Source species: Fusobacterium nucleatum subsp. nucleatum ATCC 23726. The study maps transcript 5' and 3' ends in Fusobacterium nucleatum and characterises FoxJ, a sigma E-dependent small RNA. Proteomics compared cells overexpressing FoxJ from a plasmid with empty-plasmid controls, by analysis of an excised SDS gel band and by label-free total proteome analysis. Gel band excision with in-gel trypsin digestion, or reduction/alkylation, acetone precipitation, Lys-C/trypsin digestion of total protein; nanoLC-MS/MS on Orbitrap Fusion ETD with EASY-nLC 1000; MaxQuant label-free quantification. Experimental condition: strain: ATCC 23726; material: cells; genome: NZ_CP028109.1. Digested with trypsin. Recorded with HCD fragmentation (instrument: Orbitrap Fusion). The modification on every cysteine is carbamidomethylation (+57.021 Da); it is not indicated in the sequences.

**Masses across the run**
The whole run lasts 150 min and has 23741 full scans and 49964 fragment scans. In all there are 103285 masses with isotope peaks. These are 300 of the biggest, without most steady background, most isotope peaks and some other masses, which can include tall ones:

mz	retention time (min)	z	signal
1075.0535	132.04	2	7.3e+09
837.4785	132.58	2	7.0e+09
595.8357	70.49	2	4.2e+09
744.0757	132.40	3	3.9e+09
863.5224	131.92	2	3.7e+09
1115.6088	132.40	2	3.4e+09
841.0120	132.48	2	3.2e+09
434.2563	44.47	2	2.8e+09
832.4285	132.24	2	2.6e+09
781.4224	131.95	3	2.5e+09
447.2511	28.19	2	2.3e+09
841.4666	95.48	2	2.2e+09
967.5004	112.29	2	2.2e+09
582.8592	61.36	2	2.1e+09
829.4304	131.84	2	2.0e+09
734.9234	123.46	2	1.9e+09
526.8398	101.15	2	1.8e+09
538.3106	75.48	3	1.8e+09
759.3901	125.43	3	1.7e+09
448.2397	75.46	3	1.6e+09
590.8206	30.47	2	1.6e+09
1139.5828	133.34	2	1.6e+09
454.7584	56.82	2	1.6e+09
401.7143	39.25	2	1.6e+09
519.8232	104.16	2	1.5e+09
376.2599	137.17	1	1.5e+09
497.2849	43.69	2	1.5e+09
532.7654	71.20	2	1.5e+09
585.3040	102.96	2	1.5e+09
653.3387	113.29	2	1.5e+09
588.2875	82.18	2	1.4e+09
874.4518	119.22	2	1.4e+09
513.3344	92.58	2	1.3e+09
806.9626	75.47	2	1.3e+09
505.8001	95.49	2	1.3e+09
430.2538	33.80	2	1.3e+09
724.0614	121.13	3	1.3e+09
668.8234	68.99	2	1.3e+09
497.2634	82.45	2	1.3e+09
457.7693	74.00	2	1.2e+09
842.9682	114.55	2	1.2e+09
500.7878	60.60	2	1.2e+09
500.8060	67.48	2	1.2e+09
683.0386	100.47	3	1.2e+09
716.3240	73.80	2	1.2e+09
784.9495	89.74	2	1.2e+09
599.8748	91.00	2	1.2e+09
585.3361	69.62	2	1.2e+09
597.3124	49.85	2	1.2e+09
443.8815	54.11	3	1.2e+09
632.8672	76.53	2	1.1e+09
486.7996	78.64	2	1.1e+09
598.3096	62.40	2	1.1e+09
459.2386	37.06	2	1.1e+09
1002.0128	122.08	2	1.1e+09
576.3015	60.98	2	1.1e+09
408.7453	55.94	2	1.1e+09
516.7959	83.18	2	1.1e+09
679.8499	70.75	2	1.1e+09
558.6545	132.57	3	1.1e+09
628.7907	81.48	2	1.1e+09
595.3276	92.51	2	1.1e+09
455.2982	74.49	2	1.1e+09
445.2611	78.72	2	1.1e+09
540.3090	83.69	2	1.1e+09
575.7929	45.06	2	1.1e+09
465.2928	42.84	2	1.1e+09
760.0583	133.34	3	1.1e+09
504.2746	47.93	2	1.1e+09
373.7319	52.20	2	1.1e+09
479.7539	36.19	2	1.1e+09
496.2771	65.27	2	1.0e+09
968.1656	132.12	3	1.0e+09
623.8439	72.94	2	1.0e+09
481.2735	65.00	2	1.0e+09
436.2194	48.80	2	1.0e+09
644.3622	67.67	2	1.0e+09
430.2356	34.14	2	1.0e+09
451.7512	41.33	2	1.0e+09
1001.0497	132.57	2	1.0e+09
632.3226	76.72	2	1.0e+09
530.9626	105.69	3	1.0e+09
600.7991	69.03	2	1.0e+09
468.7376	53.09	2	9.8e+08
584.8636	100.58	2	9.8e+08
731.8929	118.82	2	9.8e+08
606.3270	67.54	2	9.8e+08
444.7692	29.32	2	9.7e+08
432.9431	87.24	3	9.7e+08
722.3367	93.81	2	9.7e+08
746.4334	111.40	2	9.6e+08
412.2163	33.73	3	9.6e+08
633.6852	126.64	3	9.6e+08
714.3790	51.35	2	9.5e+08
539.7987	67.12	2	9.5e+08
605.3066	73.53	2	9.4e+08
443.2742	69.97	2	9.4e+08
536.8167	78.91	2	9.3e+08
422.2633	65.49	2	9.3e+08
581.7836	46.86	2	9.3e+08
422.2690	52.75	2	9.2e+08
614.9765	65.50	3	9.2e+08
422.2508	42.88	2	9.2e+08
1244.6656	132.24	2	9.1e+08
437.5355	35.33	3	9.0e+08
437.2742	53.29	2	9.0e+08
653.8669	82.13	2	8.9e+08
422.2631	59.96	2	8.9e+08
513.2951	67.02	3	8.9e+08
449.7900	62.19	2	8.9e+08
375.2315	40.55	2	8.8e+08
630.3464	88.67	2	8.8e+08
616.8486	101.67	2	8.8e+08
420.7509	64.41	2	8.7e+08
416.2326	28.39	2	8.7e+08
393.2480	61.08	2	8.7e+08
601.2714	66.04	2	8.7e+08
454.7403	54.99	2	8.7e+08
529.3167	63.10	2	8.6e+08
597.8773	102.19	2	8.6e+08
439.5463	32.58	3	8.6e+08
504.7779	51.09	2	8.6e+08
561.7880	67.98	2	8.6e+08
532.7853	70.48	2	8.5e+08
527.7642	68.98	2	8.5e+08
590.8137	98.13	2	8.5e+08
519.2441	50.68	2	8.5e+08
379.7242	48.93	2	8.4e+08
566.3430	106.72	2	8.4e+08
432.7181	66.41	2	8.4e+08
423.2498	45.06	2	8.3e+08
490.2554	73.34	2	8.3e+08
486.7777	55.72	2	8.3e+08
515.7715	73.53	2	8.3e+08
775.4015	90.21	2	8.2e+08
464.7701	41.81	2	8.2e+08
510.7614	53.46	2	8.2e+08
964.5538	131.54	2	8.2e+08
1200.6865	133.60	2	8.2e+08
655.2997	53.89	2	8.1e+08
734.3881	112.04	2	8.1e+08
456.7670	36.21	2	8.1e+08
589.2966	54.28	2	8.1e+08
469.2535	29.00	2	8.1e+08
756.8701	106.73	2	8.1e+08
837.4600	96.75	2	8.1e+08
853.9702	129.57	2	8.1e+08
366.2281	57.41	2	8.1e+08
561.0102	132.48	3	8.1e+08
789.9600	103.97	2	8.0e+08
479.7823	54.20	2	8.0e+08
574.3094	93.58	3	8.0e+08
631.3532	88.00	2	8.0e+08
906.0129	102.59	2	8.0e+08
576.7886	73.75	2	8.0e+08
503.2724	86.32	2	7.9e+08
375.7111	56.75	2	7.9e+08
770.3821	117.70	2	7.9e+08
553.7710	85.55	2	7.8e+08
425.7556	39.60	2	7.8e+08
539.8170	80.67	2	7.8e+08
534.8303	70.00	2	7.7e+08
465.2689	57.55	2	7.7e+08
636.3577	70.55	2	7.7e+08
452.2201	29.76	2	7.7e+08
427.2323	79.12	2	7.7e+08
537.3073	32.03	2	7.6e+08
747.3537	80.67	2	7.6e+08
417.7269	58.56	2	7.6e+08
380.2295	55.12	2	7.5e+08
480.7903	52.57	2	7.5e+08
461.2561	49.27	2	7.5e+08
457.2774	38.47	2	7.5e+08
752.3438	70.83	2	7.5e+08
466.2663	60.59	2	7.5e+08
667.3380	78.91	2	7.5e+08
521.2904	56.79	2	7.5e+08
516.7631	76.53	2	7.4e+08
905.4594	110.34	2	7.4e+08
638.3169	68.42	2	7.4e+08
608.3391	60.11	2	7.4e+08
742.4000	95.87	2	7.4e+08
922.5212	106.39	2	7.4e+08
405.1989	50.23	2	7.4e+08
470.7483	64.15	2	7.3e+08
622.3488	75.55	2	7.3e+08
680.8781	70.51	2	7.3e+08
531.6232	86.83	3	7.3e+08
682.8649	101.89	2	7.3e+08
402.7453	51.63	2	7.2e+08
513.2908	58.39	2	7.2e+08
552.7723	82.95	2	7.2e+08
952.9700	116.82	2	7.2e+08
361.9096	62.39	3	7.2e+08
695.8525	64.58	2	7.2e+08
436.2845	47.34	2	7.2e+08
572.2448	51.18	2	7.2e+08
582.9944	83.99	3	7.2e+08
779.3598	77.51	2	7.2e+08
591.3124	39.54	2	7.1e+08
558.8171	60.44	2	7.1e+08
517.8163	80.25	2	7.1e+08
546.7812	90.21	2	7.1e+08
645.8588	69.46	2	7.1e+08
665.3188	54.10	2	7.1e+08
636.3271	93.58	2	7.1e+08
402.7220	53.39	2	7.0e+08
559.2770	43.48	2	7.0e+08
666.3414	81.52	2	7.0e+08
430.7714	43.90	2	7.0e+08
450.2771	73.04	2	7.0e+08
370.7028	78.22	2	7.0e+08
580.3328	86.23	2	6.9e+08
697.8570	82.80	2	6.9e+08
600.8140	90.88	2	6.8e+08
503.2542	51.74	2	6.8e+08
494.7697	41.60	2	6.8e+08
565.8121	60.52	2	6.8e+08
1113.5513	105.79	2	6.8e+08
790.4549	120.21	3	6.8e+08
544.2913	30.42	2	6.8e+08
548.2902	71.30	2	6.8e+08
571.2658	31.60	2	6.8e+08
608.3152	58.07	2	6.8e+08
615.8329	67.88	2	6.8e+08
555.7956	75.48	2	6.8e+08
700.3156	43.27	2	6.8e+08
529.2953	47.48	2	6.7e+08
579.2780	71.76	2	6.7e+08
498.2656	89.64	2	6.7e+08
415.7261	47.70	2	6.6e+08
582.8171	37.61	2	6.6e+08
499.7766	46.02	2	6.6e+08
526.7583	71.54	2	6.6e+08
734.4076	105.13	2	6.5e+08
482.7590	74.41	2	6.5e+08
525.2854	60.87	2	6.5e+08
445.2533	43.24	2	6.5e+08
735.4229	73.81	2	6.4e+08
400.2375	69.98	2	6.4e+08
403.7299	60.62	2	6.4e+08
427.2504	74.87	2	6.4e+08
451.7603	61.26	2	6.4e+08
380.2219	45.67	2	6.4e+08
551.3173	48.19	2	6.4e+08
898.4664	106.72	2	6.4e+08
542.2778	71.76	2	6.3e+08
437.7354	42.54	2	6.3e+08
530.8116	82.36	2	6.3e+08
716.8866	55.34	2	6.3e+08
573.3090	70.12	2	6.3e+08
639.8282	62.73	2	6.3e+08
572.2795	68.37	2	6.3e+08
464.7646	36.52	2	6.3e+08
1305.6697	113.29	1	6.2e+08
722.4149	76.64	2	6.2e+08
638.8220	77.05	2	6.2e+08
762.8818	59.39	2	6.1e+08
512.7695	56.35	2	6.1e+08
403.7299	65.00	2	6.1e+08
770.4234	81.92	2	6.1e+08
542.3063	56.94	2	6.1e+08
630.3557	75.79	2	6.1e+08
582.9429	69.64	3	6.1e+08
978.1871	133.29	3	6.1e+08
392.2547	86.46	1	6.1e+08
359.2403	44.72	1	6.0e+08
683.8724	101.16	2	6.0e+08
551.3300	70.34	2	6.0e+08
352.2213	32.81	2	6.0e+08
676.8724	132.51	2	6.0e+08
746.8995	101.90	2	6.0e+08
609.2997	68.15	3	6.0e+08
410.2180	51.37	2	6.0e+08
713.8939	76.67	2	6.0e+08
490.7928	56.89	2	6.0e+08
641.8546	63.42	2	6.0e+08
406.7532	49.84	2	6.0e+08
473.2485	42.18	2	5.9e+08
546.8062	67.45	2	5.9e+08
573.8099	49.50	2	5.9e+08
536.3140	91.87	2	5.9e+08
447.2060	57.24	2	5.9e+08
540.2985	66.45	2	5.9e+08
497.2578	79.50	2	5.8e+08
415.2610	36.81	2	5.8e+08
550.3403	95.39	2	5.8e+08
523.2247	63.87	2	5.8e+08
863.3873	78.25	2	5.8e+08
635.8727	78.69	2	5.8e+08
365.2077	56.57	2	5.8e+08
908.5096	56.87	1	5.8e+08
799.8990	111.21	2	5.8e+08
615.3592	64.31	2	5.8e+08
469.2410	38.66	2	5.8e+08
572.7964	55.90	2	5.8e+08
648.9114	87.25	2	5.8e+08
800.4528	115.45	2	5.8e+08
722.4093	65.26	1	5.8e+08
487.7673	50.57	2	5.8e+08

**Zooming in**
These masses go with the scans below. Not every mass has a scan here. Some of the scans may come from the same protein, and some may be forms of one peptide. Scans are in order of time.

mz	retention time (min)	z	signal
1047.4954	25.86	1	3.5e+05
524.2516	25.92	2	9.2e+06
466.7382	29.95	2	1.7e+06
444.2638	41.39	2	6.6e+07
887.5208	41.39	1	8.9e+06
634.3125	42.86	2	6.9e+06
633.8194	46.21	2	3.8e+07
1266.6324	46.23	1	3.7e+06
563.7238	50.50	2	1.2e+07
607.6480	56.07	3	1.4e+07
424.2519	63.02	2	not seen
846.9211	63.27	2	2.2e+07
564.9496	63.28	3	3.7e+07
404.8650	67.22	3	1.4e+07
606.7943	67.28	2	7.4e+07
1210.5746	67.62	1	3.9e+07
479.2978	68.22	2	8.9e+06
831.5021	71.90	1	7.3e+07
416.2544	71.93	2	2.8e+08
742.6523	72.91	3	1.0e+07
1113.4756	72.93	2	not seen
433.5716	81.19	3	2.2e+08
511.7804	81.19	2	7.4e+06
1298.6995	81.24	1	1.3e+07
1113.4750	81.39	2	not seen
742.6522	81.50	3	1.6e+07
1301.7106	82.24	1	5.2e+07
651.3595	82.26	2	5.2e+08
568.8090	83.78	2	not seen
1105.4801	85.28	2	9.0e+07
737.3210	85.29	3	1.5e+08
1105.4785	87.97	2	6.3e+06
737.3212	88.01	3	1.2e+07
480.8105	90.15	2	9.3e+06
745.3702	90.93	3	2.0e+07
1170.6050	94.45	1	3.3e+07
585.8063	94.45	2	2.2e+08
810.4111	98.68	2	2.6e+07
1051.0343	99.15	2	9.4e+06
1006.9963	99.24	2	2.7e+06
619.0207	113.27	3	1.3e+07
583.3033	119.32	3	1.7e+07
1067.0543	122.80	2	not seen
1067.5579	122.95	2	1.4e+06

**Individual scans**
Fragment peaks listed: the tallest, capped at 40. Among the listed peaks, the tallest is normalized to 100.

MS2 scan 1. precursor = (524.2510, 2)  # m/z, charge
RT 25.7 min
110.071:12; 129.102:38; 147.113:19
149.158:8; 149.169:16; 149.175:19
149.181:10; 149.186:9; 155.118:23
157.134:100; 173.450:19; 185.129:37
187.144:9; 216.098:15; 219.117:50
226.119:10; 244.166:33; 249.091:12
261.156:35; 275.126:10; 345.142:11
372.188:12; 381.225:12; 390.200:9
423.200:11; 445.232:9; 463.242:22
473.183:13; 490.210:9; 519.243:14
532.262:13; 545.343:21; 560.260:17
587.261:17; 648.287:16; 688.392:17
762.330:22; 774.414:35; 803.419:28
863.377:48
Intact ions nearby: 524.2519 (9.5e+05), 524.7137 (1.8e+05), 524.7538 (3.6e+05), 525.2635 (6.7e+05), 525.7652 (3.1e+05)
Candidates:
* ALTNEEENK	99%
Source protein: Probable septum site-determining protein MinC (minC, Q8RGV2)
Explained peaks:
129.102: y1-H2O
147.113: y1
157.134: a2
185.129: b2
261.156: y2
345.142: int. TNE
372.188: y3-H2O
390.200: y3
519.243: y4
648.287: y5
762.330: y6
863.377: y7

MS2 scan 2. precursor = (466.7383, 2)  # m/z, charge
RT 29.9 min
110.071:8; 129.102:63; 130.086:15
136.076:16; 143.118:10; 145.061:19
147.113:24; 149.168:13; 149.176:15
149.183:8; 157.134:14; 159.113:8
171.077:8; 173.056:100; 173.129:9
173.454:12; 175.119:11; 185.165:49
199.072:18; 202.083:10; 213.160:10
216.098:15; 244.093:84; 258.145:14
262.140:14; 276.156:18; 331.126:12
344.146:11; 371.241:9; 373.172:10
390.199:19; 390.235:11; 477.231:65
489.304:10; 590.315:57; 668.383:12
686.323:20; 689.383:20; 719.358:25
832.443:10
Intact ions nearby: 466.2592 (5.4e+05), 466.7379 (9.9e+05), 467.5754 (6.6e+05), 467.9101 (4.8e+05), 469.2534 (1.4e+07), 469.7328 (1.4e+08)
Candidates:
* DGAVISNEK	99%
Source protein: ATPase/histidine kinase/DNA gyrase B/HSP90 domain protein (HMPREF0397_0772, D5RC37)
Explained peaks:
129.102: y1-H2O
130.086: y1-NH3
145.061: a2
147.113: y1
173.056: b2
202.083: int. SN
216.098: a3
244.093: b3
258.145: y2-H2O
276.156: y2
331.126: int. SNE
373.172: y3-NH3
390.199: y3
477.231: y4
590.315: y5
689.383: y6
Probable co-eluting peptide: VLDDVKDK, 2+, precursor 466.26. Ions: b2 213.160, y2 262.140, y3 390.235, y4 489.304, y6 719.358, y7 832.443

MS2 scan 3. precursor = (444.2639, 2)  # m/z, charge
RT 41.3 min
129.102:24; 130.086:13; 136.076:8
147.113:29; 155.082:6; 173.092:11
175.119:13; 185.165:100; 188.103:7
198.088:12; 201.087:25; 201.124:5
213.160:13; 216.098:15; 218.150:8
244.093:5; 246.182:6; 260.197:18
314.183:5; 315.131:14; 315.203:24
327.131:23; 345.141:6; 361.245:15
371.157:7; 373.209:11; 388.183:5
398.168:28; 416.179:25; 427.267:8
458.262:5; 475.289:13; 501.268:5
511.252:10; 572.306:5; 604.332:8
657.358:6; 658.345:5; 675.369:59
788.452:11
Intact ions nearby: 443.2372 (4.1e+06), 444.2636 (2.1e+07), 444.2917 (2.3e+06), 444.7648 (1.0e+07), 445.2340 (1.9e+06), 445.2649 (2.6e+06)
Candidates:
* VIAENTLK	99%
Source protein: Ion-translocating oxidoreductase complex subunit G (rnfG, D5RF78)
Explained peaks:
129.102: y1-H2O
130.086: y1-NH3
147.113: y1
173.092: int. AE-CO
185.165: a2
188.103: int. NT-CO
198.088: int. NT-H2O
201.087: int. AE
213.160: b2
216.098: int. NT
244.093: int. EN
260.197: y2
315.131: int. AEN
327.131: int. ENT-H2O
345.141: int. ENT
361.245: y3
416.179: int. AENT
458.262: y4-NH3
475.289: y4
604.332: y5
657.358: y6-H2O
658.345: y6-NH3
675.369: y6
788.452: y7

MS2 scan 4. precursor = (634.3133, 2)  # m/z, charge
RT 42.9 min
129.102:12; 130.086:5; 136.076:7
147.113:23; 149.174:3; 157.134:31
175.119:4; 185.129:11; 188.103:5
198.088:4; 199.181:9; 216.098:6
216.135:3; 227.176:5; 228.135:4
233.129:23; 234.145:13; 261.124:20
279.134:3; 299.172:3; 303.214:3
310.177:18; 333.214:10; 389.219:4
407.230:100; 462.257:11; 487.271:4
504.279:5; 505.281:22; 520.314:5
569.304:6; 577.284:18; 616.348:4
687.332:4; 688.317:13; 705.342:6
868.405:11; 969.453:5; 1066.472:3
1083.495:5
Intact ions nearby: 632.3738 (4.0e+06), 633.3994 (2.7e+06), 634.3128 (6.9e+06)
Candidates:
* ALNTYQN(deam)EVSK	99%
Source protein: Ion-translocating oxidoreductase complex subunit G (rnfG, D5RF78)
Explained peaks:
129.102: y1-H2O
130.086: y1-NH3
136.076: immonium Y
147.113: y1
157.134: a2
185.129: b2
188.103: int. NT-CO
198.088: int. NT-H2O
216.098: int. NT
216.135: y2-H2O
228.135: int. LN
234.145: y2
299.172: b3
333.214: y3
462.257: y4
577.284: y5
687.332: y6-H2O
688.317: y6-NH3
705.342: y6
868.405: y7
969.453: y8
1066.472: y9-NH3
1083.495: y9

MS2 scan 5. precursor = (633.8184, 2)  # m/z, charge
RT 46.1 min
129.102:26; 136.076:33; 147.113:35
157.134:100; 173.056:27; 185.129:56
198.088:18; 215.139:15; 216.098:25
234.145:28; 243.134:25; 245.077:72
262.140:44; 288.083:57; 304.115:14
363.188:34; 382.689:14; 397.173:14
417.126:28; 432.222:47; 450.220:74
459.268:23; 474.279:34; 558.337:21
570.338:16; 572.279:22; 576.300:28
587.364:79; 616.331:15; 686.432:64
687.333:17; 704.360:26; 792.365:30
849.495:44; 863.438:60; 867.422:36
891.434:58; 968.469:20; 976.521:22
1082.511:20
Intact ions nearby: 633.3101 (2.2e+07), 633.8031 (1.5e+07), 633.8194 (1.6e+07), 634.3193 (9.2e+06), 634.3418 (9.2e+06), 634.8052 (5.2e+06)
Against scan 4, this peptide measures about 0.99 Da lighter. The peaks in common include scan 4's b2, y1 and y2. Shifted by that mass: that scan's y5 to 576.300, y6 to 704.360, y7 to 867.422, y8 to 968.469, y9 to 1082.511.
Candidates:
* ALNTYQNEVSK	99%
Source protein: Ion-translocating oxidoreductase complex subunit G (rnfG, D5RF78)
Explained peaks:
129.102: y1-H2O
136.076: immonium Y
147.113: y1
157.134: a2
185.129: b2
234.145: y2
576.300: y5
687.333: y6-NH3
704.360: y6
867.422: y7
968.469: y8
1082.511: y9
Probable co-eluting peptide: DGDEYVLNGRK, 2+, precursor 633.31. Ions: b2 173.056, b3 288.083, b4 417.126, y4 474.279, y5 587.364, y6 686.432, y7 849.495

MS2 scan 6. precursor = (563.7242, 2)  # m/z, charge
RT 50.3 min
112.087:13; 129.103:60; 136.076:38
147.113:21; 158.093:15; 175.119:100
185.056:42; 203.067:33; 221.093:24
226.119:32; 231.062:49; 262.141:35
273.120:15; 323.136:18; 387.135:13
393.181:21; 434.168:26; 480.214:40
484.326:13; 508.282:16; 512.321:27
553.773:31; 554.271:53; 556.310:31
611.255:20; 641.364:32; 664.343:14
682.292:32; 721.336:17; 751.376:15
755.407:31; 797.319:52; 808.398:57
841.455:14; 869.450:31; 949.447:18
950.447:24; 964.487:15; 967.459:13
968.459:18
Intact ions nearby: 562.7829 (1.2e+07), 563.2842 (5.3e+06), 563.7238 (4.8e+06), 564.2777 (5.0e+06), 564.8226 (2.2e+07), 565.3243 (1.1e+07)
Candidates:
* DDVDAMSMDK	99%
Source protein: glutamate formimidoyltransferase (ftcD, D5RBK0)
Explained peaks:
129.103: y1-H2O
147.113: y1
203.067: a2
231.062: b2
262.141: y2
393.181: y3
480.214: y4
611.255: y5
682.292: y6
797.319: y7
Probable co-eluting peptide: YGVGSSYAAPR, 2+, precursor 564.28. Ions: y1 175.119, b2 221.093, y6 664.343, y7 751.376, y8 808.398, y10 964.487

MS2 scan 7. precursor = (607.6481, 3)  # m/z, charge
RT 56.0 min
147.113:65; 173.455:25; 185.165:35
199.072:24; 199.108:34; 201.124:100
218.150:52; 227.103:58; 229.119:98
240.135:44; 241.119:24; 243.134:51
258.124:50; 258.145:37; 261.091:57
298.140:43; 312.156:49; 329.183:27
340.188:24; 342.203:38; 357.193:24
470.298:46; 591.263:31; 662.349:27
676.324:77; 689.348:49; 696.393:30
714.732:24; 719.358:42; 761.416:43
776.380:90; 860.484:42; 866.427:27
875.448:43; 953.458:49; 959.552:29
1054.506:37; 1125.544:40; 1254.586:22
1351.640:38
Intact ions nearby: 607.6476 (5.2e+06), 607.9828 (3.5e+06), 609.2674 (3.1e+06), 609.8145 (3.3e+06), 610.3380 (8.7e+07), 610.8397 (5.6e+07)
Candidates:
* KEVLPEATSFKEDEAK	99%
Source protein: Ion-translocating oxidoreductase complex subunit G (rnfG, D5RF78)
Explained peaks:
147.113: y1
199.108: int. PE-CO
201.124: y2-NH3
218.150: y2
227.103: int. PE
229.119: int. EV
240.135: b2-H2O
241.119: b2-NH3
258.145: b2
298.140: int. PEA
329.183: y3-H2O
340.188: b3-NH3
342.203: int. EVL
470.298: b4
591.263: y5
676.324: y12++
696.393: b6
719.358: y6
866.427: y7
953.458: y8
1054.506: y9
1125.544: y10
1254.586: y11
1351.640: y12

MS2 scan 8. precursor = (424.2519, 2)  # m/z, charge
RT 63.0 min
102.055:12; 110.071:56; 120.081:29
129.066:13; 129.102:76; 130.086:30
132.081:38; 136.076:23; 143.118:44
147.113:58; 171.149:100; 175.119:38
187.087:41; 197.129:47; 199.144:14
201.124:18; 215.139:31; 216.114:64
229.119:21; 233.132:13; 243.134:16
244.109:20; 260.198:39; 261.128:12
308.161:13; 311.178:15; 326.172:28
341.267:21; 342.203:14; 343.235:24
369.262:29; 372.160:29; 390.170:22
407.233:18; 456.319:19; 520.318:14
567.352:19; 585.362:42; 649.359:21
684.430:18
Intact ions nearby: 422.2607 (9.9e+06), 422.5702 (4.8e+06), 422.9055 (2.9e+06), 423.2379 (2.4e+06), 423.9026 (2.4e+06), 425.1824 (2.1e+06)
Candidates:
* VVELM(ox)IK	99%
Source protein: glutamate formimidoyltransferase (ftcD, D5RBK0)
Explained peaks:
102.055: immonium E
129.102: y1-H2O
130.086: y1-NH3
147.113: y1
171.149: a2
199.144: b2
260.198: y2
342.203: int. VEL
343.235: y3-CH4SO
372.160: int. ELM(ox)-H2O
390.170: int. ELM(ox)
407.233: y3
456.319: y4-CH4SO
520.318: y4
585.362: y5-CH4SO
649.359: y5
684.430: y6-CH4SO

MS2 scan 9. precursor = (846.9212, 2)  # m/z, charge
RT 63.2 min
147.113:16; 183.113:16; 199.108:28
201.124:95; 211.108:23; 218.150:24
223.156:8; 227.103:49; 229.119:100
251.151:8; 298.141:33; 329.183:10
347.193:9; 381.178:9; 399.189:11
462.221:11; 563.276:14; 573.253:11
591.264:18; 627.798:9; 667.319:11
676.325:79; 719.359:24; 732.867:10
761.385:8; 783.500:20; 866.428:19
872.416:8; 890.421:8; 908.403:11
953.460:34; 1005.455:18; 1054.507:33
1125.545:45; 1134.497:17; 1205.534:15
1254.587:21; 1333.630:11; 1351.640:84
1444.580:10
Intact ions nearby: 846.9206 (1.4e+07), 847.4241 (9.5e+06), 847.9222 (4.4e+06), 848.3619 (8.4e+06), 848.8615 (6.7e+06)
Compared with scan 7, the neutral mass is about 128.09 Da lighter. Shared peaks include that scan's y6, y7, y8, y9, y10, y11, y12 and y12++.
Candidates:
* EVLPEATSFKEDEAK	99%
Source protein: Ion-translocating oxidoreductase complex subunit G (rnfG, D5RF78)
Explained peaks:
147.113: y1
199.108: int. PE-CO
201.124: a2
211.108: b2-H2O
218.150: y2
227.103: int. PE
229.119: b2
298.141: int. PEA
329.183: y3-H2O
347.193: y3
399.189: int. PEAT
462.221: y4
563.276: y10++
573.253: y5-H2O
591.264: y5
627.798: y11++
667.319: y12-H2O++
676.325: y12++
719.359: y6
732.867: y13++
866.428: y7
953.460: y8
1054.507: y9
1125.545: y10
1254.587: y11
1333.630: y12-H2O
1351.640: y12

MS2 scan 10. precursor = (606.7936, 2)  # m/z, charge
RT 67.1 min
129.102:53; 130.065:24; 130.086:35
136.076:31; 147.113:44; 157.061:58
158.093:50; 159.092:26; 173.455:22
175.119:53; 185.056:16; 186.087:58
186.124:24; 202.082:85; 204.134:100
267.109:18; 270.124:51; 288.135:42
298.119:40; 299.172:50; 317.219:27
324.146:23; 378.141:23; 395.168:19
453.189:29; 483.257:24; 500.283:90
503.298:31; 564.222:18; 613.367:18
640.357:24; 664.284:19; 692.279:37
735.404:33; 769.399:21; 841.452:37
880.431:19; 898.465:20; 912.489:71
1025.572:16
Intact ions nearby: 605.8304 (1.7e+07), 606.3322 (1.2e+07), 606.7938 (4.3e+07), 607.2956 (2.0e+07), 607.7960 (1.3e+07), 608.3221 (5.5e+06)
Candidates:
* EWQEHWIGK	99%
Source protein: Ion-translocating oxidoreductase complex subunit G (rnfG, D5RF78)
Explained peaks:
129.102: y1-H2O
130.086: y1-NH3
147.113: y1
159.092: immonium W
186.124: y2-H2O
204.134: y2
288.135: a2
298.119: b2-H2O
317.219: y3
395.168: int. QEH
453.189: int. EHW
503.298: y4
640.357: y5
692.279: b5-H2O
769.399: y6
880.431: y7-NH3
Probable co-eluting peptide: NALANNIPIDR, 2+, precursor 605.83. Ions: y1 175.119, b2 186.087, b3 299.172, y4 500.283, y5 613.367, y7 841.452, y8 912.489, y9 1025.572

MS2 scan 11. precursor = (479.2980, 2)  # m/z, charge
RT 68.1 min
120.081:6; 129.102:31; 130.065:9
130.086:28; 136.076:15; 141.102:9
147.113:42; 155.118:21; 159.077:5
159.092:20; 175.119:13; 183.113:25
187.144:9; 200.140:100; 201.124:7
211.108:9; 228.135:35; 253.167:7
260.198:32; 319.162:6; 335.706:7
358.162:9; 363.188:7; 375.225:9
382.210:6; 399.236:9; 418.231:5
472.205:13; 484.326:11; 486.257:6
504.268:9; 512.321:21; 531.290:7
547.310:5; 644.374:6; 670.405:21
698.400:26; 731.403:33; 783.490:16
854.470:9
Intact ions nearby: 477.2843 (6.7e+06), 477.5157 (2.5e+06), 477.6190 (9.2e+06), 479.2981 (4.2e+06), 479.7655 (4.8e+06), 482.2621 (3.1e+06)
Candidates:
* LREIWLK	98%
Source protein: cysteine-S-conjugate beta-lyase (malY, D5RBJ3)
Explained peaks:
129.102: y1-H2O
130.086: y1-NH3
147.113: y1
159.092: immonium W
253.167: b2-NH3
260.198: y2
382.210: b3-NH3
399.236: b3
484.326: a4
512.321: b4
670.405: a5
698.400: b5

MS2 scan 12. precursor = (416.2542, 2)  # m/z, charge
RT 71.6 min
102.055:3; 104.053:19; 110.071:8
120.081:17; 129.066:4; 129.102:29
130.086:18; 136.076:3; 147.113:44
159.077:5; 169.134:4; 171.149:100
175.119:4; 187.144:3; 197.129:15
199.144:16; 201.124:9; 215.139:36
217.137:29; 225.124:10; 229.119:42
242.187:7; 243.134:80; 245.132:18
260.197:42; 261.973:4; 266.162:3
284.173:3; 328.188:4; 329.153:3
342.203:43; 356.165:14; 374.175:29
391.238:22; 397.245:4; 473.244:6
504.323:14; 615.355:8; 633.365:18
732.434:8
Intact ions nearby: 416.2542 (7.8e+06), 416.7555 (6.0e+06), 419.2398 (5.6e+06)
Relative to scan 8, the neutral mass is about 16.00 Da lighter. Shared peaks include scan 8's b2, y1 and y2. Moved by the same mass: scan 8's y3 to 391.238, y4 to 504.323, y5 to 633.365.
Candidates:
* VVELMIK	99%
Source protein: glutamate formimidoyltransferase (ftcD, D5RBK0)
Explained peaks:
102.055: immonium E
104.053: immonium M
129.102: y1-H2O
130.086: y1-NH3
147.113: y1
171.149: a2
199.144: b2
201.124: int. VE-CO
215.139: int. EL-CO
217.137: int. LM-CO
225.124: int. EL-H2O
229.119: int. VE
242.187: y2-H2O
243.134: int. EL
245.132: int. LM
260.197: y2
328.188: b3
342.203: int. VEL
356.165: int. ELM-H2O
374.175: int. ELM
391.238: y3
473.244: int. VELM
504.323: y4
615.355: y5-H2O
633.365: y5
732.434: y6

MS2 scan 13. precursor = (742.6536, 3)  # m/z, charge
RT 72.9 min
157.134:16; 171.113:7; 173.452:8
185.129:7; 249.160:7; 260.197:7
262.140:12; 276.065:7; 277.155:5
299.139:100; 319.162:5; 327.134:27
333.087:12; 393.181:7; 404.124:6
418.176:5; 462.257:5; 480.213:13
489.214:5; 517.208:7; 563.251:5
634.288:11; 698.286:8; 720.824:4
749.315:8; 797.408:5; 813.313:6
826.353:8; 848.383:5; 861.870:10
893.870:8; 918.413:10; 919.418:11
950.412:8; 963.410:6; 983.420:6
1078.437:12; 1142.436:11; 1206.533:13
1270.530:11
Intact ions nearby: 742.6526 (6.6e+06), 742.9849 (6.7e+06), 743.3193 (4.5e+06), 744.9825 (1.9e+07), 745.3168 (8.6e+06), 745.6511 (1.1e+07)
Compared with scan 6, the neutral mass is about 1099.51 Da heavier. The peaks in common include scan 6's y2, y3 and y4.
Candidates:
* YYLACDGIKDDVDAM(ox)SMDK	99%
Source protein: glutamate formimidoyltransferase (ftcD, D5RBK0)
Explained peaks:
157.134: int. LA-CO
171.113: int. GI
185.129: int. LA
249.160: int. YL-CO
262.140: y2
276.065: int. CD
277.155: int. YL
299.139: a2
327.134: b2
333.087: int. CDG
393.181: y3
404.124: int. ACDG
480.213: y4
563.251: y5-CH4SO
634.288: y6-CH4SO
698.286: y6
720.824: y13++
749.315: y7-CH4SO
813.313: y7
848.383: y8-CH4SO
861.870: y16-CH4SO++
893.870: y16++
918.413: y17-CH4SO++
950.412: y17++
963.410: y9-CH4SO
1078.437: y10-CH4SO
1142.436: y10
1206.533: y11-CH4SO
1270.530: y11

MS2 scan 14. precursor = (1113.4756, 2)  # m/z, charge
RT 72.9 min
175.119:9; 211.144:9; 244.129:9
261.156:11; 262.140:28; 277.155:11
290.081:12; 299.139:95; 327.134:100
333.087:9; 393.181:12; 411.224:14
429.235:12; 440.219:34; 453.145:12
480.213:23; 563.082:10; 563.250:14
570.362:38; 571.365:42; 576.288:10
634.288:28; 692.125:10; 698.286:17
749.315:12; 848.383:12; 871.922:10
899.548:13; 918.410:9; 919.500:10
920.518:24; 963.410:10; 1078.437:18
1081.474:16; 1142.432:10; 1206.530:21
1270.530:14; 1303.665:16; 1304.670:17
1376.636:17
The same neutral mass as scan 13, in a different charge state and at about the same time. Shared peaks include that scan's b2, y2, y3, y4, y6, y10 and y11.
Candidates:
* YYLACDGIKDDVDAM(ox)SMDK	90%
Source protein: glutamate formimidoyltransferase (ftcD, D5RBK0)
Explained peaks:
244.129: y2-H2O
262.140: y2
277.155: int. YL
299.139: a2
327.134: b2
333.087: int. CDG
393.181: y3
440.219: b3
480.213: y4
563.250: y5-CH4SO
634.288: y6-CH4SO
698.286: y6
749.315: y7-CH4SO
848.383: y8-CH4SO
963.410: y9-CH4SO
1078.437: y10-CH4SO
1081.474: p-CH4SO++
1142.432: y10
1206.530: y11-CH4SO
1270.530: y11
1376.636: y13-CH4SO

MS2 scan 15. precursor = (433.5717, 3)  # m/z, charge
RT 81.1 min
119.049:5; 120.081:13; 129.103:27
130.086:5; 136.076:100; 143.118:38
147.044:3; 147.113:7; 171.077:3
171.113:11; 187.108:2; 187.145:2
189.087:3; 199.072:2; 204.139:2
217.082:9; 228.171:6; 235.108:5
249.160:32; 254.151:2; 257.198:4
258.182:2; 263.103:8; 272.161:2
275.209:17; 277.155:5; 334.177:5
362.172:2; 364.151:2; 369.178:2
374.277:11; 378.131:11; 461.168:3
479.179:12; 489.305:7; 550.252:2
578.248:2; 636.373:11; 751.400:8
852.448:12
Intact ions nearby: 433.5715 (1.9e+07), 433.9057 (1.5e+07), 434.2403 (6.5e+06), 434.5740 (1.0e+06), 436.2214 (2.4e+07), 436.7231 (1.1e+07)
Candidates:
* YLGLTDFDVKK	99%
Source protein: glutamate formimidoyltransferase (ftcD, D5RBK0)
Explained peaks:
120.081: immonium F
129.103: y1-H2O
130.086: y1-NH3
136.076: immonium Y
143.118: int. LG-CO
147.113: y1
171.113: int. LG
189.087: int. TD-CO
199.072: int. TD-H2O
217.082: int. TD
228.171: int. VK
235.108: int. DF-CO
249.160: a2
254.151: int. GLT-H2O
257.198: y2-H2O
258.182: y2-NH3
263.103: int. DF
272.161: int. GLT
275.209: y2
277.155: b2
334.177: b3
362.172: int. FDV
364.151: int. TDF
374.277: y3
378.131: int. DFD
479.179: int. TDFD
489.305: y4
636.373: y5
751.400: y6
852.448: y7

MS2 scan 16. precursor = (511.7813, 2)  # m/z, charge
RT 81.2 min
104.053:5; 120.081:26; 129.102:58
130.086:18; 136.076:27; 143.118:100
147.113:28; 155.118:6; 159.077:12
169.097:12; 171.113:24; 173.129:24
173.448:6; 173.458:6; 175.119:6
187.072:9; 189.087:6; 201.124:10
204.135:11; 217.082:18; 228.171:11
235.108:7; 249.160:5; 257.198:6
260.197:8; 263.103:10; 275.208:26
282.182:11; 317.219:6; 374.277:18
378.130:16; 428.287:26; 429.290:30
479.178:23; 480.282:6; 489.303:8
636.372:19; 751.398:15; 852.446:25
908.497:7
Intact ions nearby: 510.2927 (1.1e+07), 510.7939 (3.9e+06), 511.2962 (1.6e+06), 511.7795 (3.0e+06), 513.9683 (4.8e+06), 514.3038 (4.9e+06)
Relative to scan 15, this peptide measures about 276.15 Da lighter. The two peak together, so the shorter may have broken off the longer in the ion source. Shared peaks include that scan's y1, y2, y3, y4, y5, y6 and y7.
Candidates:
* GLTDFDVKK	99%
Source protein: glutamate formimidoyltransferase (ftcD, D5RBK0)
Explained peaks:
120.081: immonium F
129.102: y1-H2O
130.086: y1-NH3
143.118: a2
147.113: y1
171.113: b2
189.087: int. TD-CO
217.082: int. TD
228.171: int. VK
235.108: int. DF-CO
257.198: y2-H2O
263.103: int. DF
275.208: y2
374.277: y3
378.130: int. DFD
479.178: int. TDFD
489.303: y4
636.372: y5
751.398: y6
852.446: y7

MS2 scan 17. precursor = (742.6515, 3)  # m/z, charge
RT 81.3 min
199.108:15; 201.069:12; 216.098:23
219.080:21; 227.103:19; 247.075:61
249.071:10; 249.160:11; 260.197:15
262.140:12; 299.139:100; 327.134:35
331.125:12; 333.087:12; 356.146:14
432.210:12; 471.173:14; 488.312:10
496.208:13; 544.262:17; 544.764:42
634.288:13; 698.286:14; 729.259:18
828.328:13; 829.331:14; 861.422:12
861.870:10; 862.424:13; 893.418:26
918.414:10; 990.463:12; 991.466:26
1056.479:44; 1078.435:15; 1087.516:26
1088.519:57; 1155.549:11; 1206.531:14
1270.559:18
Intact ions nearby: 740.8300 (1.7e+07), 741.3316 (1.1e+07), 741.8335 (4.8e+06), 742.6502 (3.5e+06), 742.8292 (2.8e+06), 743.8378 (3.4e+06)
The same neutral mass as scan 14, in a different charge state, but 8 min later. A modification may sit on another residue here, which would move the fragments between the two sites. Shared peaks include scan 14's b2, y2 and y6.
Candidates:
* YYLACDGIKDDVDAMSM(ox)DK	60%
Source protein: glutamate formimidoyltransferase (ftcD, D5RBK0), if the peptide is right
Explained peaks:
262.140: y2
299.139: a2
327.134: b2
333.087: int. CDG
432.210: y4-CH4SO
496.208: y4
634.288: y6-CH4SO
698.286: y6
1078.435: y10-CH4SO
1206.531: y11-CH4SO
Probable co-eluting peptide: NTDVYSFSYAYR, 2+, precursor 743.34. Ions: b2 216.098, b3 331.125, y7 893.418, y8 1056.479, y9 1155.549

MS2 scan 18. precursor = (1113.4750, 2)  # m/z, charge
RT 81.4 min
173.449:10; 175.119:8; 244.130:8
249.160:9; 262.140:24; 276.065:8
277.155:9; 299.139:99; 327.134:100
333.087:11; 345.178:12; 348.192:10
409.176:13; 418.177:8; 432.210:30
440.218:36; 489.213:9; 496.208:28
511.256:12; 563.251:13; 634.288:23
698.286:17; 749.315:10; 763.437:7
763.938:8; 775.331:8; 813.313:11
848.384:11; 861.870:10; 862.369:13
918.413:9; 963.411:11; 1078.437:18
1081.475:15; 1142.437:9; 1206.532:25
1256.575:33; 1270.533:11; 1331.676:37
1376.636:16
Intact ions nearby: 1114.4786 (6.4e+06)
Same precursor as scan 14, but 8 min later. A modification may sit on another residue here, which would move the fragments between the two sites. The peaks in common include scan 14's b2, b3, y2, y6, y10 and y11.
Candidates:
* YYLACDGIKDDVDAMSM(ox)DK	98%
Source protein: glutamate formimidoyltransferase (ftcD, D5RBK0)
Explained peaks:
244.130: y2-H2O
249.160: int. YL-CO
262.140: y2
276.065: int. CD
277.155: int. YL
299.139: a2
327.134: b2
333.087: int. CDG
345.178: y3-CH4SO
348.192: int. YLA
409.176: y3
432.210: y4-CH4SO
440.218: b3
496.208: y4
511.256: b4
563.251: y5-CH4SO
634.288: y6-CH4SO
698.286: y6
749.315: y7-CH4SO
813.313: y7
848.384: y8-CH4SO
963.411: y9-CH4SO
1078.437: y10-CH4SO
1081.475: p-CH4SO++
1142.437: y10
1206.532: y11-CH4SO
1270.533: y11
1376.636: y13-CH4SO

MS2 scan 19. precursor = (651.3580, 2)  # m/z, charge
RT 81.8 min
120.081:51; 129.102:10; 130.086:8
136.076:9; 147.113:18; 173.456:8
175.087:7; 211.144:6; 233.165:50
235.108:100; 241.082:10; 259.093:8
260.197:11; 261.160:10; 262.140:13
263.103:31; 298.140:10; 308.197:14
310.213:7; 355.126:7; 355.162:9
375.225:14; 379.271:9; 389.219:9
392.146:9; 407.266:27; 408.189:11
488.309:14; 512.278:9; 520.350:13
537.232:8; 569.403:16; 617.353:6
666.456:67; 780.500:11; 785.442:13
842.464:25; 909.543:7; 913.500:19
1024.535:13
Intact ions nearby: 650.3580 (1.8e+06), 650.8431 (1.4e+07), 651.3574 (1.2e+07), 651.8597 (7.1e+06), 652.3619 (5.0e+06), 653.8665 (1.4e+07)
Candidates:
* FIQAGPAEILDK	99%
Source protein: glutamate formimidoyltransferase (ftcD, D5RBK0)
Explained peaks:
120.081: immonium F
129.102: y1-H2O
130.086: y1-NH3
147.113: y1
233.165: a2
261.160: b2
262.140: y2
298.140: int. PAE
355.162: int. GPAE
375.225: y3
389.219: b3
488.309: y4
512.278: y10-H2O++
617.353: y5
785.442: y7
842.464: y8
913.500: y9
1024.535: y10-NH3
Probable co-eluting peptide: DFEENPPLVIK, 2+, precursor 650.84. Ions: y2 260.197, b2 263.103, b3 392.146, y5 569.403, y6 666.456, y7 780.500, y8 909.543

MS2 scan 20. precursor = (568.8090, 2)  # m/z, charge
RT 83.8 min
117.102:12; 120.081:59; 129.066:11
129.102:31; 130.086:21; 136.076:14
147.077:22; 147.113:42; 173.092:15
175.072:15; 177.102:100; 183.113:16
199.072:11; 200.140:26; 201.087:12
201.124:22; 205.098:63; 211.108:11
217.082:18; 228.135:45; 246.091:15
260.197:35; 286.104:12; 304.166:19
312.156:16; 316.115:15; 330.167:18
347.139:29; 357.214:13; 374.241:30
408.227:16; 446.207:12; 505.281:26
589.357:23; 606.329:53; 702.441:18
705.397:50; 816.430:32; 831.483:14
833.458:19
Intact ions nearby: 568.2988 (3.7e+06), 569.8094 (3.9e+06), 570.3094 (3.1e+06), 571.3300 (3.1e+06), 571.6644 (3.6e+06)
Candidates:
* GFVQVTMNIK	99%
Source protein: glutamate formimidoyltransferase (ftcD, D5RBK0)
Explained peaks:
120.081: immonium F
129.102: y1-H2O
130.086: y1-NH3
147.113: y1
177.102: a2
183.113: int. VT-H2O
200.140: int. VQ-CO
201.124: int. VT
205.098: b2
228.135: int. VQ
246.091: int. MN
260.197: y2
304.166: b3
347.139: int. TMN
357.214: y3-NH3
374.241: y3
408.227: y7-H2O++
446.207: int. VTMN
505.281: y4
606.329: y5
705.397: y6
816.430: y7-NH3
833.458: y7

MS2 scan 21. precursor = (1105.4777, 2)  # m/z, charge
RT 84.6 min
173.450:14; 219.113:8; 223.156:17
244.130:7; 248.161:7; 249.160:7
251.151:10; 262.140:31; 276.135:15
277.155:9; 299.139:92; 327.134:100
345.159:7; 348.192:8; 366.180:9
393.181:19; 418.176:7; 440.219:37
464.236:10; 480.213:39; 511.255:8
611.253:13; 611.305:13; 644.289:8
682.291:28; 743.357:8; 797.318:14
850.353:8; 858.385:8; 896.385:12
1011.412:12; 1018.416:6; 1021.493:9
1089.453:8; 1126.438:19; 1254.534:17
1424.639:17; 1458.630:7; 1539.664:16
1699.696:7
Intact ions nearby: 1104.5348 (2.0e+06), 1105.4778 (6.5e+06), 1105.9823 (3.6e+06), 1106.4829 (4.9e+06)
Relative to scan 18, this peptide measures about 15.99 Da lighter. The peaks in common include that scan's b2, b3, b4 and y2. Shifted by that mass: scan 18's y3 to 393.181, y4 to 480.213, y6 to 682.291, y7 to 797.318, y10 to 1126.438.
Candidates:
* YYLACDGIKDDVDAMSMDK	99%
Source protein: glutamate formimidoyltransferase (ftcD, D5RBK0)
Explained peaks:
244.130: y2-H2O
249.160: int. YL-CO
262.140: y2
277.155: int. YL
299.139: a2
327.134: b2
345.159: int. LAC
348.192: int. YLA
393.181: y3
440.219: b3
480.213: y4
511.255: b4
611.253: y5
682.291: y6
797.318: y7
850.353: y15++
896.385: y8
1011.412: y9
1126.438: y10
1254.534: y11
1424.639: y13
1539.664: y14
1699.696: y15

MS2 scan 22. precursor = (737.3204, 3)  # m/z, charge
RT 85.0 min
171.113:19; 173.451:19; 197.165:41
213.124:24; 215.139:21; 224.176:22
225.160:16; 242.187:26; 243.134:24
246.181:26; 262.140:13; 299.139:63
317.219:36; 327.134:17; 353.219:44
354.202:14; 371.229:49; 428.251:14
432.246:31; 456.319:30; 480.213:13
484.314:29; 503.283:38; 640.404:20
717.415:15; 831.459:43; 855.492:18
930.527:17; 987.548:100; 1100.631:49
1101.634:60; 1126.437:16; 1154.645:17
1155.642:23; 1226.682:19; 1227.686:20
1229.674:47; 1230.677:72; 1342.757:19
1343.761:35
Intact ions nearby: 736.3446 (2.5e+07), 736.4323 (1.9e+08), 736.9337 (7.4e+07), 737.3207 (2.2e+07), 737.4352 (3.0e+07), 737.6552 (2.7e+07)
Same neutral mass as scan 21, at another charge and at about the same time. Recurring here: scan 21's b2, y2, y4 and y10.
Candidates:
* YYLACDGIKDDVDAMSMDK	60%
Source protein: glutamate formimidoyltransferase (ftcD, D5RBK0), if the peptide is right
Explained peaks:
262.140: y2
299.139: a2
327.134: b2
480.213: y4
1126.437: y10
Probable co-eluting peptide: KLEIGVNTLADAVK, 2+, precursor 735.93. Ions: b2 242.187, y2 246.181, y3 317.219, b3 371.229, y4 432.246, b4 484.314, y5 503.283, b6 640.404, y7 717.415, y8 831.459, b8 855.492, y9 930.527, y10 987.548, y11 1100.631, b11 1154.645, y12 1229.674, y13 1342.757

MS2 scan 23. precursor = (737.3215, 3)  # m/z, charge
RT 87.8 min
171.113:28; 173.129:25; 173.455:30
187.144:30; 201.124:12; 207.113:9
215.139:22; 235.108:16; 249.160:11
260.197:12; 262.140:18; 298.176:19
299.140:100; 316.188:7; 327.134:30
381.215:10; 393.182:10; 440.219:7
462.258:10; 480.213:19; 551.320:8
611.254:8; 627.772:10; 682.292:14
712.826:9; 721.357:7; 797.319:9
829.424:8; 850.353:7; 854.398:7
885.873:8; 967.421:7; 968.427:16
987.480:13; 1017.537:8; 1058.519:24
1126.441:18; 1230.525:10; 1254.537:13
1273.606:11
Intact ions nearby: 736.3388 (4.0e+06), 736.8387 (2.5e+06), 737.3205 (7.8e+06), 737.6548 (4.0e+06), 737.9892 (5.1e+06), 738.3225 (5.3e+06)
The same neutral mass as scan 21, in a different charge state, but 3 min later. The peaks in common include that scan's y3, y4, y5, y6, y7, y10, y11 and y15++.
Candidates:
* YYLACDGIKDDVDAMSMDK	99%
Source protein: glutamate formimidoyltransferase (ftcD, D5RBK0)
Explained peaks:
171.113: int. GI
262.140: y2
299.140: a2
327.134: b2
393.182: y3
440.219: b3
480.213: y4
611.254: y5
627.772: y11++
682.292: y6
712.826: y13++
797.319: y7
850.353: y15++
885.873: y16++
1126.441: y10
1254.537: y11

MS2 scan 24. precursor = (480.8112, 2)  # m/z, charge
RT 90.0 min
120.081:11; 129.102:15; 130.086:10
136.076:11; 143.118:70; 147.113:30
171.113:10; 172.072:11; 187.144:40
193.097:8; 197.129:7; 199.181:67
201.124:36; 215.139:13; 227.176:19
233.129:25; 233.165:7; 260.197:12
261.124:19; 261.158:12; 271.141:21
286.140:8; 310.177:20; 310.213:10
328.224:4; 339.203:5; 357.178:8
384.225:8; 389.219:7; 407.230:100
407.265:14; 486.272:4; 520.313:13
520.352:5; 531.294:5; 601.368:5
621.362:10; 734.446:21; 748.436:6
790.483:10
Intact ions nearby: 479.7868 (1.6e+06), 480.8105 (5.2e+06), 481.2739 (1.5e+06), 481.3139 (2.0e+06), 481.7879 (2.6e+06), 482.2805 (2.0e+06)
Candidates:
* IIITLPYK	99%
Source protein: ATPase/histidine kinase/DNA gyrase B/HSP90 domain protein (HMPREF0397_0772, D5RC37)
Explained peaks:
129.102: y1-H2O
130.086: y1-NH3
136.076: immonium Y
147.113: y1
187.144: int. IT-CO
197.129: int. IT-H2O
199.181: a2
215.139: int. IT
227.176: b2
233.129: int. PY-CO
261.124: int. PY
310.177: y2
310.213: int. IIT-H2O
328.224: int. IIT
389.219: y3-H2O
407.230: y3
520.313: y4
621.362: y5
734.446: y6

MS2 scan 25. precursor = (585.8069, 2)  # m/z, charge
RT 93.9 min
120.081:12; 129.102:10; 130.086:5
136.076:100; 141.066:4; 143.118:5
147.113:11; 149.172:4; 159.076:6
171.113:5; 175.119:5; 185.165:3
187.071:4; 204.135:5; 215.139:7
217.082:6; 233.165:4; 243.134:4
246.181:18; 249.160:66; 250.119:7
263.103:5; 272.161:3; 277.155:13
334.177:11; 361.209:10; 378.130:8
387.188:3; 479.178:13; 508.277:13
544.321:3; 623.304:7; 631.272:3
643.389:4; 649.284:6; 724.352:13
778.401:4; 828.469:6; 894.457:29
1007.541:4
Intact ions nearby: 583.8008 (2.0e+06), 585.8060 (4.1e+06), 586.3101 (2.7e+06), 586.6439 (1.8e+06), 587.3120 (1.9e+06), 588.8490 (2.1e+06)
Against scan 15, this peptide measures about 128.09 Da lighter. Shared peaks include that scan's b2, b3 and y1. Shifted by that mass: that scan's y3 to 246.181 (y2 here), y4 to 361.209 (y3 here), y5 to 508.277 (y4 here), y6 to 623.304 (y5 here), y7 to 724.352 (y6 here).
Candidates:
* YLGLTDFDVK	99%
Source protein: glutamate formimidoyltransferase (ftcD, D5RBK0)
Explained peaks:
120.081: immonium F
129.102: y1-H2O
130.086: y1-NH3
136.076: immonium Y
143.118: int. LG-CO
147.113: y1
171.113: int. LG
215.139: int. LT
217.082: int. TD
246.181: y2
249.160: a2
263.103: int. DF
272.161: int. GLT
277.155: b2
334.177: b3
361.209: y3
378.130: int. DFD
387.188: int. GLTD
479.178: int. TDFD
508.277: y4
623.304: y5
724.352: y6
894.457: y8
1007.541: y9

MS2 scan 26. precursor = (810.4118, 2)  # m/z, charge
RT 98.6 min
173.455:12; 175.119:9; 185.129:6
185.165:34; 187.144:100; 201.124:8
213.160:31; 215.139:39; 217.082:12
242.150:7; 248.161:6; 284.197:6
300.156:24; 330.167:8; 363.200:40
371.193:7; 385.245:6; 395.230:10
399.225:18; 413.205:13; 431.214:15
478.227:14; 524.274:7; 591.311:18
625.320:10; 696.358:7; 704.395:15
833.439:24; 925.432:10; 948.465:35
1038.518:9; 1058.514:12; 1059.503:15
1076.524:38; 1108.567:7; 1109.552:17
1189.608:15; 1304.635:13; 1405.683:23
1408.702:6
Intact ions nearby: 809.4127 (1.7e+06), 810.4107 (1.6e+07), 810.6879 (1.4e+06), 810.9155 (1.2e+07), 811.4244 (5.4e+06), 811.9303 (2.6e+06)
Candidates:
* TITDIQDEILDSTR	99%
Source protein: Probable septum site-determining protein MinC (minC, Q8RGV2)
Explained peaks:
175.119: y1
187.144: a2
215.139: b2
217.082: int. TD
242.150: int. IQ
330.167: int. ITD
363.200: y3
413.205: b4-H2O
431.214: b4
478.227: y4
591.311: y5
704.395: y6
833.439: y7
948.465: y8
1058.514: y9-H2O
1059.503: y9-NH3
1076.524: y9
1189.608: y10
1304.635: y11
1405.683: y12
Probable co-eluting peptide: VLADIALNNATEFTK, 2+, precursor 810.44. Ions: b2 213.160, y2 248.161, b3 284.197, y3 395.230, b4 399.225, y4 524.274, y5 625.320, y6 696.358, y10 1108.567

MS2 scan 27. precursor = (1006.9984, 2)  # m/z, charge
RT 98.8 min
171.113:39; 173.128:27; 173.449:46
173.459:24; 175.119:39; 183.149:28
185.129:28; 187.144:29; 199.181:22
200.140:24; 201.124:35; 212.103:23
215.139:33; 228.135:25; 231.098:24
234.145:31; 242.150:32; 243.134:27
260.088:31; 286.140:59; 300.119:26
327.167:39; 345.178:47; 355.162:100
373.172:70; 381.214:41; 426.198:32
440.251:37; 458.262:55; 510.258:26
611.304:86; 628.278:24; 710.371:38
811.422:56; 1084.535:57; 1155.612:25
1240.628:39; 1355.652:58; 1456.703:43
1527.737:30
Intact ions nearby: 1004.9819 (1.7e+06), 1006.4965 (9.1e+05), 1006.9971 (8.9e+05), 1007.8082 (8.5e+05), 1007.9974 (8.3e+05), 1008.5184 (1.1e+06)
Candidates:
* LGDSIATN(deam)GVCLTVTEFSK	90%
Source protein: Riboflavin synthase (ribE, D5RAX4)
Explained peaks:
171.113: b2
173.128: int. SI-CO
185.129: int. IA
187.144: int. LT-CO
201.124: int. SI
215.139: int. LT
231.098: int. TE
234.145: y2
260.088: int. GDS
286.140: b3
345.178: a4
355.162: b4-H2O
373.172: b4
381.214: y3
510.258: y4
611.304: y5
710.371: y6
811.422: y7
1084.535: y9
1240.628: y11
1355.652: y12
1456.703: y13
1527.737: y14

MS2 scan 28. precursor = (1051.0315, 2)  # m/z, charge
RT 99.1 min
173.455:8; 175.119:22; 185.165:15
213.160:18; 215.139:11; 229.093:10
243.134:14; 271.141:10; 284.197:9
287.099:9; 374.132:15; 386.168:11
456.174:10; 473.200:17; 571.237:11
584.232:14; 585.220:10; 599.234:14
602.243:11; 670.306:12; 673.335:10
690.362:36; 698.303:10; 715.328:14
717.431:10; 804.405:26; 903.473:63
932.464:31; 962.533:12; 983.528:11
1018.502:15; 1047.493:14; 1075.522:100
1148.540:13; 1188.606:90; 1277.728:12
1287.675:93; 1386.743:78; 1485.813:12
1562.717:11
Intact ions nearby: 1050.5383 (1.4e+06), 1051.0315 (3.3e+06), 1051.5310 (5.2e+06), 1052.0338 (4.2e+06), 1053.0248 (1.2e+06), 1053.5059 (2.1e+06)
Candidates:
* IESDGNVVVLGDVNPSSMIR	99%
Source protein: Probable septum site-determining protein MinC (minC, Q8RGV2)
Explained peaks:
175.119: y1
185.165: int. VL-CO
213.160: int. VL
215.139: a2
243.134: b2
271.141: int. GNV
287.099: int. DGN
374.132: int. SDGN
386.168: int. DGNV
599.234: b6-NH3
673.335: y6-NH3
690.362: y6
698.303: b7-NH3
715.328: b7
804.405: y7
903.473: y8
1018.502: y9
1075.522: y10
1188.606: y11
1287.675: y12
1386.743: y13
1485.813: y14

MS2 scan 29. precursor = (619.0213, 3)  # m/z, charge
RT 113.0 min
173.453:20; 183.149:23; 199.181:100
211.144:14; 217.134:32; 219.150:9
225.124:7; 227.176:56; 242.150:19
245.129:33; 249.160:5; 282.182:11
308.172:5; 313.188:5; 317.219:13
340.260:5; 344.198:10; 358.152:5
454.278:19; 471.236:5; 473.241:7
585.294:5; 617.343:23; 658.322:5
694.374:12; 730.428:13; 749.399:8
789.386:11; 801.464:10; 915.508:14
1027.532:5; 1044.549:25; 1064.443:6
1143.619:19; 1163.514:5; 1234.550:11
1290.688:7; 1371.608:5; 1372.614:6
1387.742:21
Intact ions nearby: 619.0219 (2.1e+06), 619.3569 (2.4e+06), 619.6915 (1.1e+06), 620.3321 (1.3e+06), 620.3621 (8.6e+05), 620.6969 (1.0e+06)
Candidates:
* IILQPFVENAIYHGIK	99%
Source protein: ATPase/histidine kinase/DNA gyrase B/HSP90 domain protein (HMPREF0397_0772, D5RC37)
Explained peaks:
199.181: a2
217.134: int. PF-CO
227.176: b2
242.150: int. LQ
245.129: int. PF
308.172: int. HGI
317.219: y3
340.260: b3
344.198: int. PFV
358.152: int. YHG
454.278: y4
471.236: int. IYHG
473.241: int. PFVE
617.343: y5
658.322: int. PFVENA
694.374: y12++
730.428: y6
749.399: y13-H2O++
801.464: y7
915.508: y8
1027.532: y9-NH3
1044.549: y9
1143.619: y10
1290.688: y11
1387.742: y12

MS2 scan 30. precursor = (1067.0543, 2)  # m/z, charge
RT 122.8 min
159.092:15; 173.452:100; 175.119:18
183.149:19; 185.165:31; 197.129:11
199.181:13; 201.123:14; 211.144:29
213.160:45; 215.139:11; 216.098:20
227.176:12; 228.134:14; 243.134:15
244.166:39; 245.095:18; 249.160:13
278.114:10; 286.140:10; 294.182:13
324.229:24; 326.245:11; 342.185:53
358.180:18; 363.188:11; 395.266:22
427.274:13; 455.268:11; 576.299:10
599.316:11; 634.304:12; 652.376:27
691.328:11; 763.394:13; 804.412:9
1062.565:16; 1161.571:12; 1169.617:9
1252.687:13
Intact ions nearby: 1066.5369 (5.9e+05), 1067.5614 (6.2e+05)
Candidates:
* MPLIAFNINLATTNM(ox)DIPK	60%
Source protein: glutamate formimidoyltransferase (ftcD, D5RBK0), if the peptide is right
Explained peaks:
244.166: y2
342.185: b3
427.274: a4
455.268: b4
804.412: y14++
1169.617: y11-CH4SO

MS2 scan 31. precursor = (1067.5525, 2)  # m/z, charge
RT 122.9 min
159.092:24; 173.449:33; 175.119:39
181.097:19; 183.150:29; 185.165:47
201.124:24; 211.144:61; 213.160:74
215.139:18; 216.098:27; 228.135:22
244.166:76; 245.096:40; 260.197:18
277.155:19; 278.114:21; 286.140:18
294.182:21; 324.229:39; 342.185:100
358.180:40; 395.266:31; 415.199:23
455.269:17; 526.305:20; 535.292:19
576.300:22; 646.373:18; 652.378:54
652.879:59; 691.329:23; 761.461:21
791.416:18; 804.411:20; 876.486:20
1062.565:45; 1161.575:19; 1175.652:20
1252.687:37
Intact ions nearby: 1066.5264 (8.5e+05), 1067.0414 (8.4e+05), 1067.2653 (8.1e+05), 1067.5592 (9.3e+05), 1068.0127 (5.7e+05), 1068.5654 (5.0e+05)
Candidates:
* MPLIAFNINLATTDM(ox)DIPK	60%
Source protein: glutamate formimidoyltransferase (ftcD, D5RBK0) (or a close relative), if the peptide is right
Explained peaks:
244.166: y2
342.185: b3
455.269: b4
526.305: b5

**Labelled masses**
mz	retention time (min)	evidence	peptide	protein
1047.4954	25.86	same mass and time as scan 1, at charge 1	ALTNEEENK	minC
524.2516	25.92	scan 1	ALTNEEENK	minC
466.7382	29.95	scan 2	DGAVISNEK	ATPase/histidine kinase/DNA gyrase B/HSP90 domain protein (D5RC37)
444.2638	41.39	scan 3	VIAENTLK	rnfG
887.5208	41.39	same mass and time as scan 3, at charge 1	VIAENTLK	rnfG
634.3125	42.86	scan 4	ALNTYQN(deam)EVSK	rnfG
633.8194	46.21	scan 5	ALNTYQNEVSK	rnfG
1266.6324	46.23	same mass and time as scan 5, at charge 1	ALNTYQNEVSK	rnfG
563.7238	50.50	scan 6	DDVDAMSMDK	ftcD
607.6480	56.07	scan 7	KEVLPEATSFKEDEAK	rnfG
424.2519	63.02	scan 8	VVELM(ox)IK	ftcD
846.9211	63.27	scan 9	EVLPEATSFKEDEAK	rnfG
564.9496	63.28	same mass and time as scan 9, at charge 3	EVLPEATSFKEDEAK	rnfG
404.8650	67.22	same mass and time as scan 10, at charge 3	EWQEHWIGK	rnfG
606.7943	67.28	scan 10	EWQEHWIGK	rnfG
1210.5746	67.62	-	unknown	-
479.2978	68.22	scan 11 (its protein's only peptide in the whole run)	LREIWLK	malY (rests on one peptide)
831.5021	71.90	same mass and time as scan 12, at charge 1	VVELMIK	ftcD
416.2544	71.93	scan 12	VVELMIK	ftcD
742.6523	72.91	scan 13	YYLACDGIKDDVDAM(ox)SMDK	ftcD
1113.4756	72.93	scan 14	YYLACDGIKDDVDAM(ox)SMDK	ftcD
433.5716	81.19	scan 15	YLGLTDFDVKK	ftcD
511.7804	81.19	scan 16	GLTDFDVKK	ftcD
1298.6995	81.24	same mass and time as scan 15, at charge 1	YLGLTDFDVKK	ftcD
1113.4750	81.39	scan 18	YYLACDGIKDDVDAMSM(ox)DK	ftcD
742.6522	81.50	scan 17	YYLACDGIKDDVDAMSM(ox)DK (uncertain)	ftcD, if the peptide is right
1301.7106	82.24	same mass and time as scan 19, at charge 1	FIQAGPAEILDK	ftcD
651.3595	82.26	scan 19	FIQAGPAEILDK	ftcD
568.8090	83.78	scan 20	GFVQVTMNIK	ftcD
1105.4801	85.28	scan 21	YYLACDGIKDDVDAMSMDK	ftcD
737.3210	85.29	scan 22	YYLACDGIKDDVDAMSMDK (uncertain)	ftcD, if the peptide is right
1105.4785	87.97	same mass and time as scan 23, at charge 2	YYLACDGIKDDVDAMSMDK	ftcD
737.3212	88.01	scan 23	YYLACDGIKDDVDAMSMDK	ftcD
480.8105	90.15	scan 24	IIITLPYK	ATPase/histidine kinase/DNA gyrase B/HSP90 domain protein (D5RC37)
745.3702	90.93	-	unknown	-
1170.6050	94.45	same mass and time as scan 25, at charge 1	YLGLTDFDVK	ftcD
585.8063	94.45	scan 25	YLGLTDFDVK	ftcD
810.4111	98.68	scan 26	TITDIQDEILDSTR	minC
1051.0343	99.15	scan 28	IESDGNVVVLGDVNPSSMIR	minC
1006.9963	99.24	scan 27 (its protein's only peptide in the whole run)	LGDSIATN(deam)GVCLTVTEFSK	ribE (rests on one peptide)
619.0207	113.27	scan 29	IILQPFVENAIYHGIK	ATPase/histidine kinase/DNA gyrase B/HSP90 domain protein (D5RC37)
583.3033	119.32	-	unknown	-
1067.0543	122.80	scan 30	MPLIAFNINLATTNM(ox)DIPK (uncertain)	ftcD, if the peptide is right
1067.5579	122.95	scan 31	MPLIAFNINLATTDM(ox)DIPK (uncertain)	ftcD (or a close relative), if the peptide is right

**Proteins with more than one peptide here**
- Scans 1, 26 and 28: 3 peptides of Probable septum site-determining protein MinC (minC, Q8RGV2). These scans cover residues 55-63, 118-137 and 180-193 of its 216 residues.
- Scans 2, 24 and 29: 3 peptides of ATPase/histidine kinase/DNA gyrase B/HSP90 domain protein (HMPREF0397_0772, D5RC37). These scans cover residues 116-124, 455-470 and 545-552 of its 552 residues.
- Scans 3, 4, 5, 7, 9 and 10: 5 peptides of Ion-translocating oxidoreductase complex subunit G (rnfG, D5RF78). These scans cover residues 33-40, 47-62, 129-137 and 167-177 of its 177 residues.
- Scans 6, 8, 12, 13, 14, 15, 16, 18, 19, 20, 21, 23 and 25: 8 peptides of glutamate formimidoyltransferase (ftcD, D5RBK0). These scans cover residues 213-234 and 279-315 of its 321 residues. Scans 17, 22, 30 and 31 may belong here too.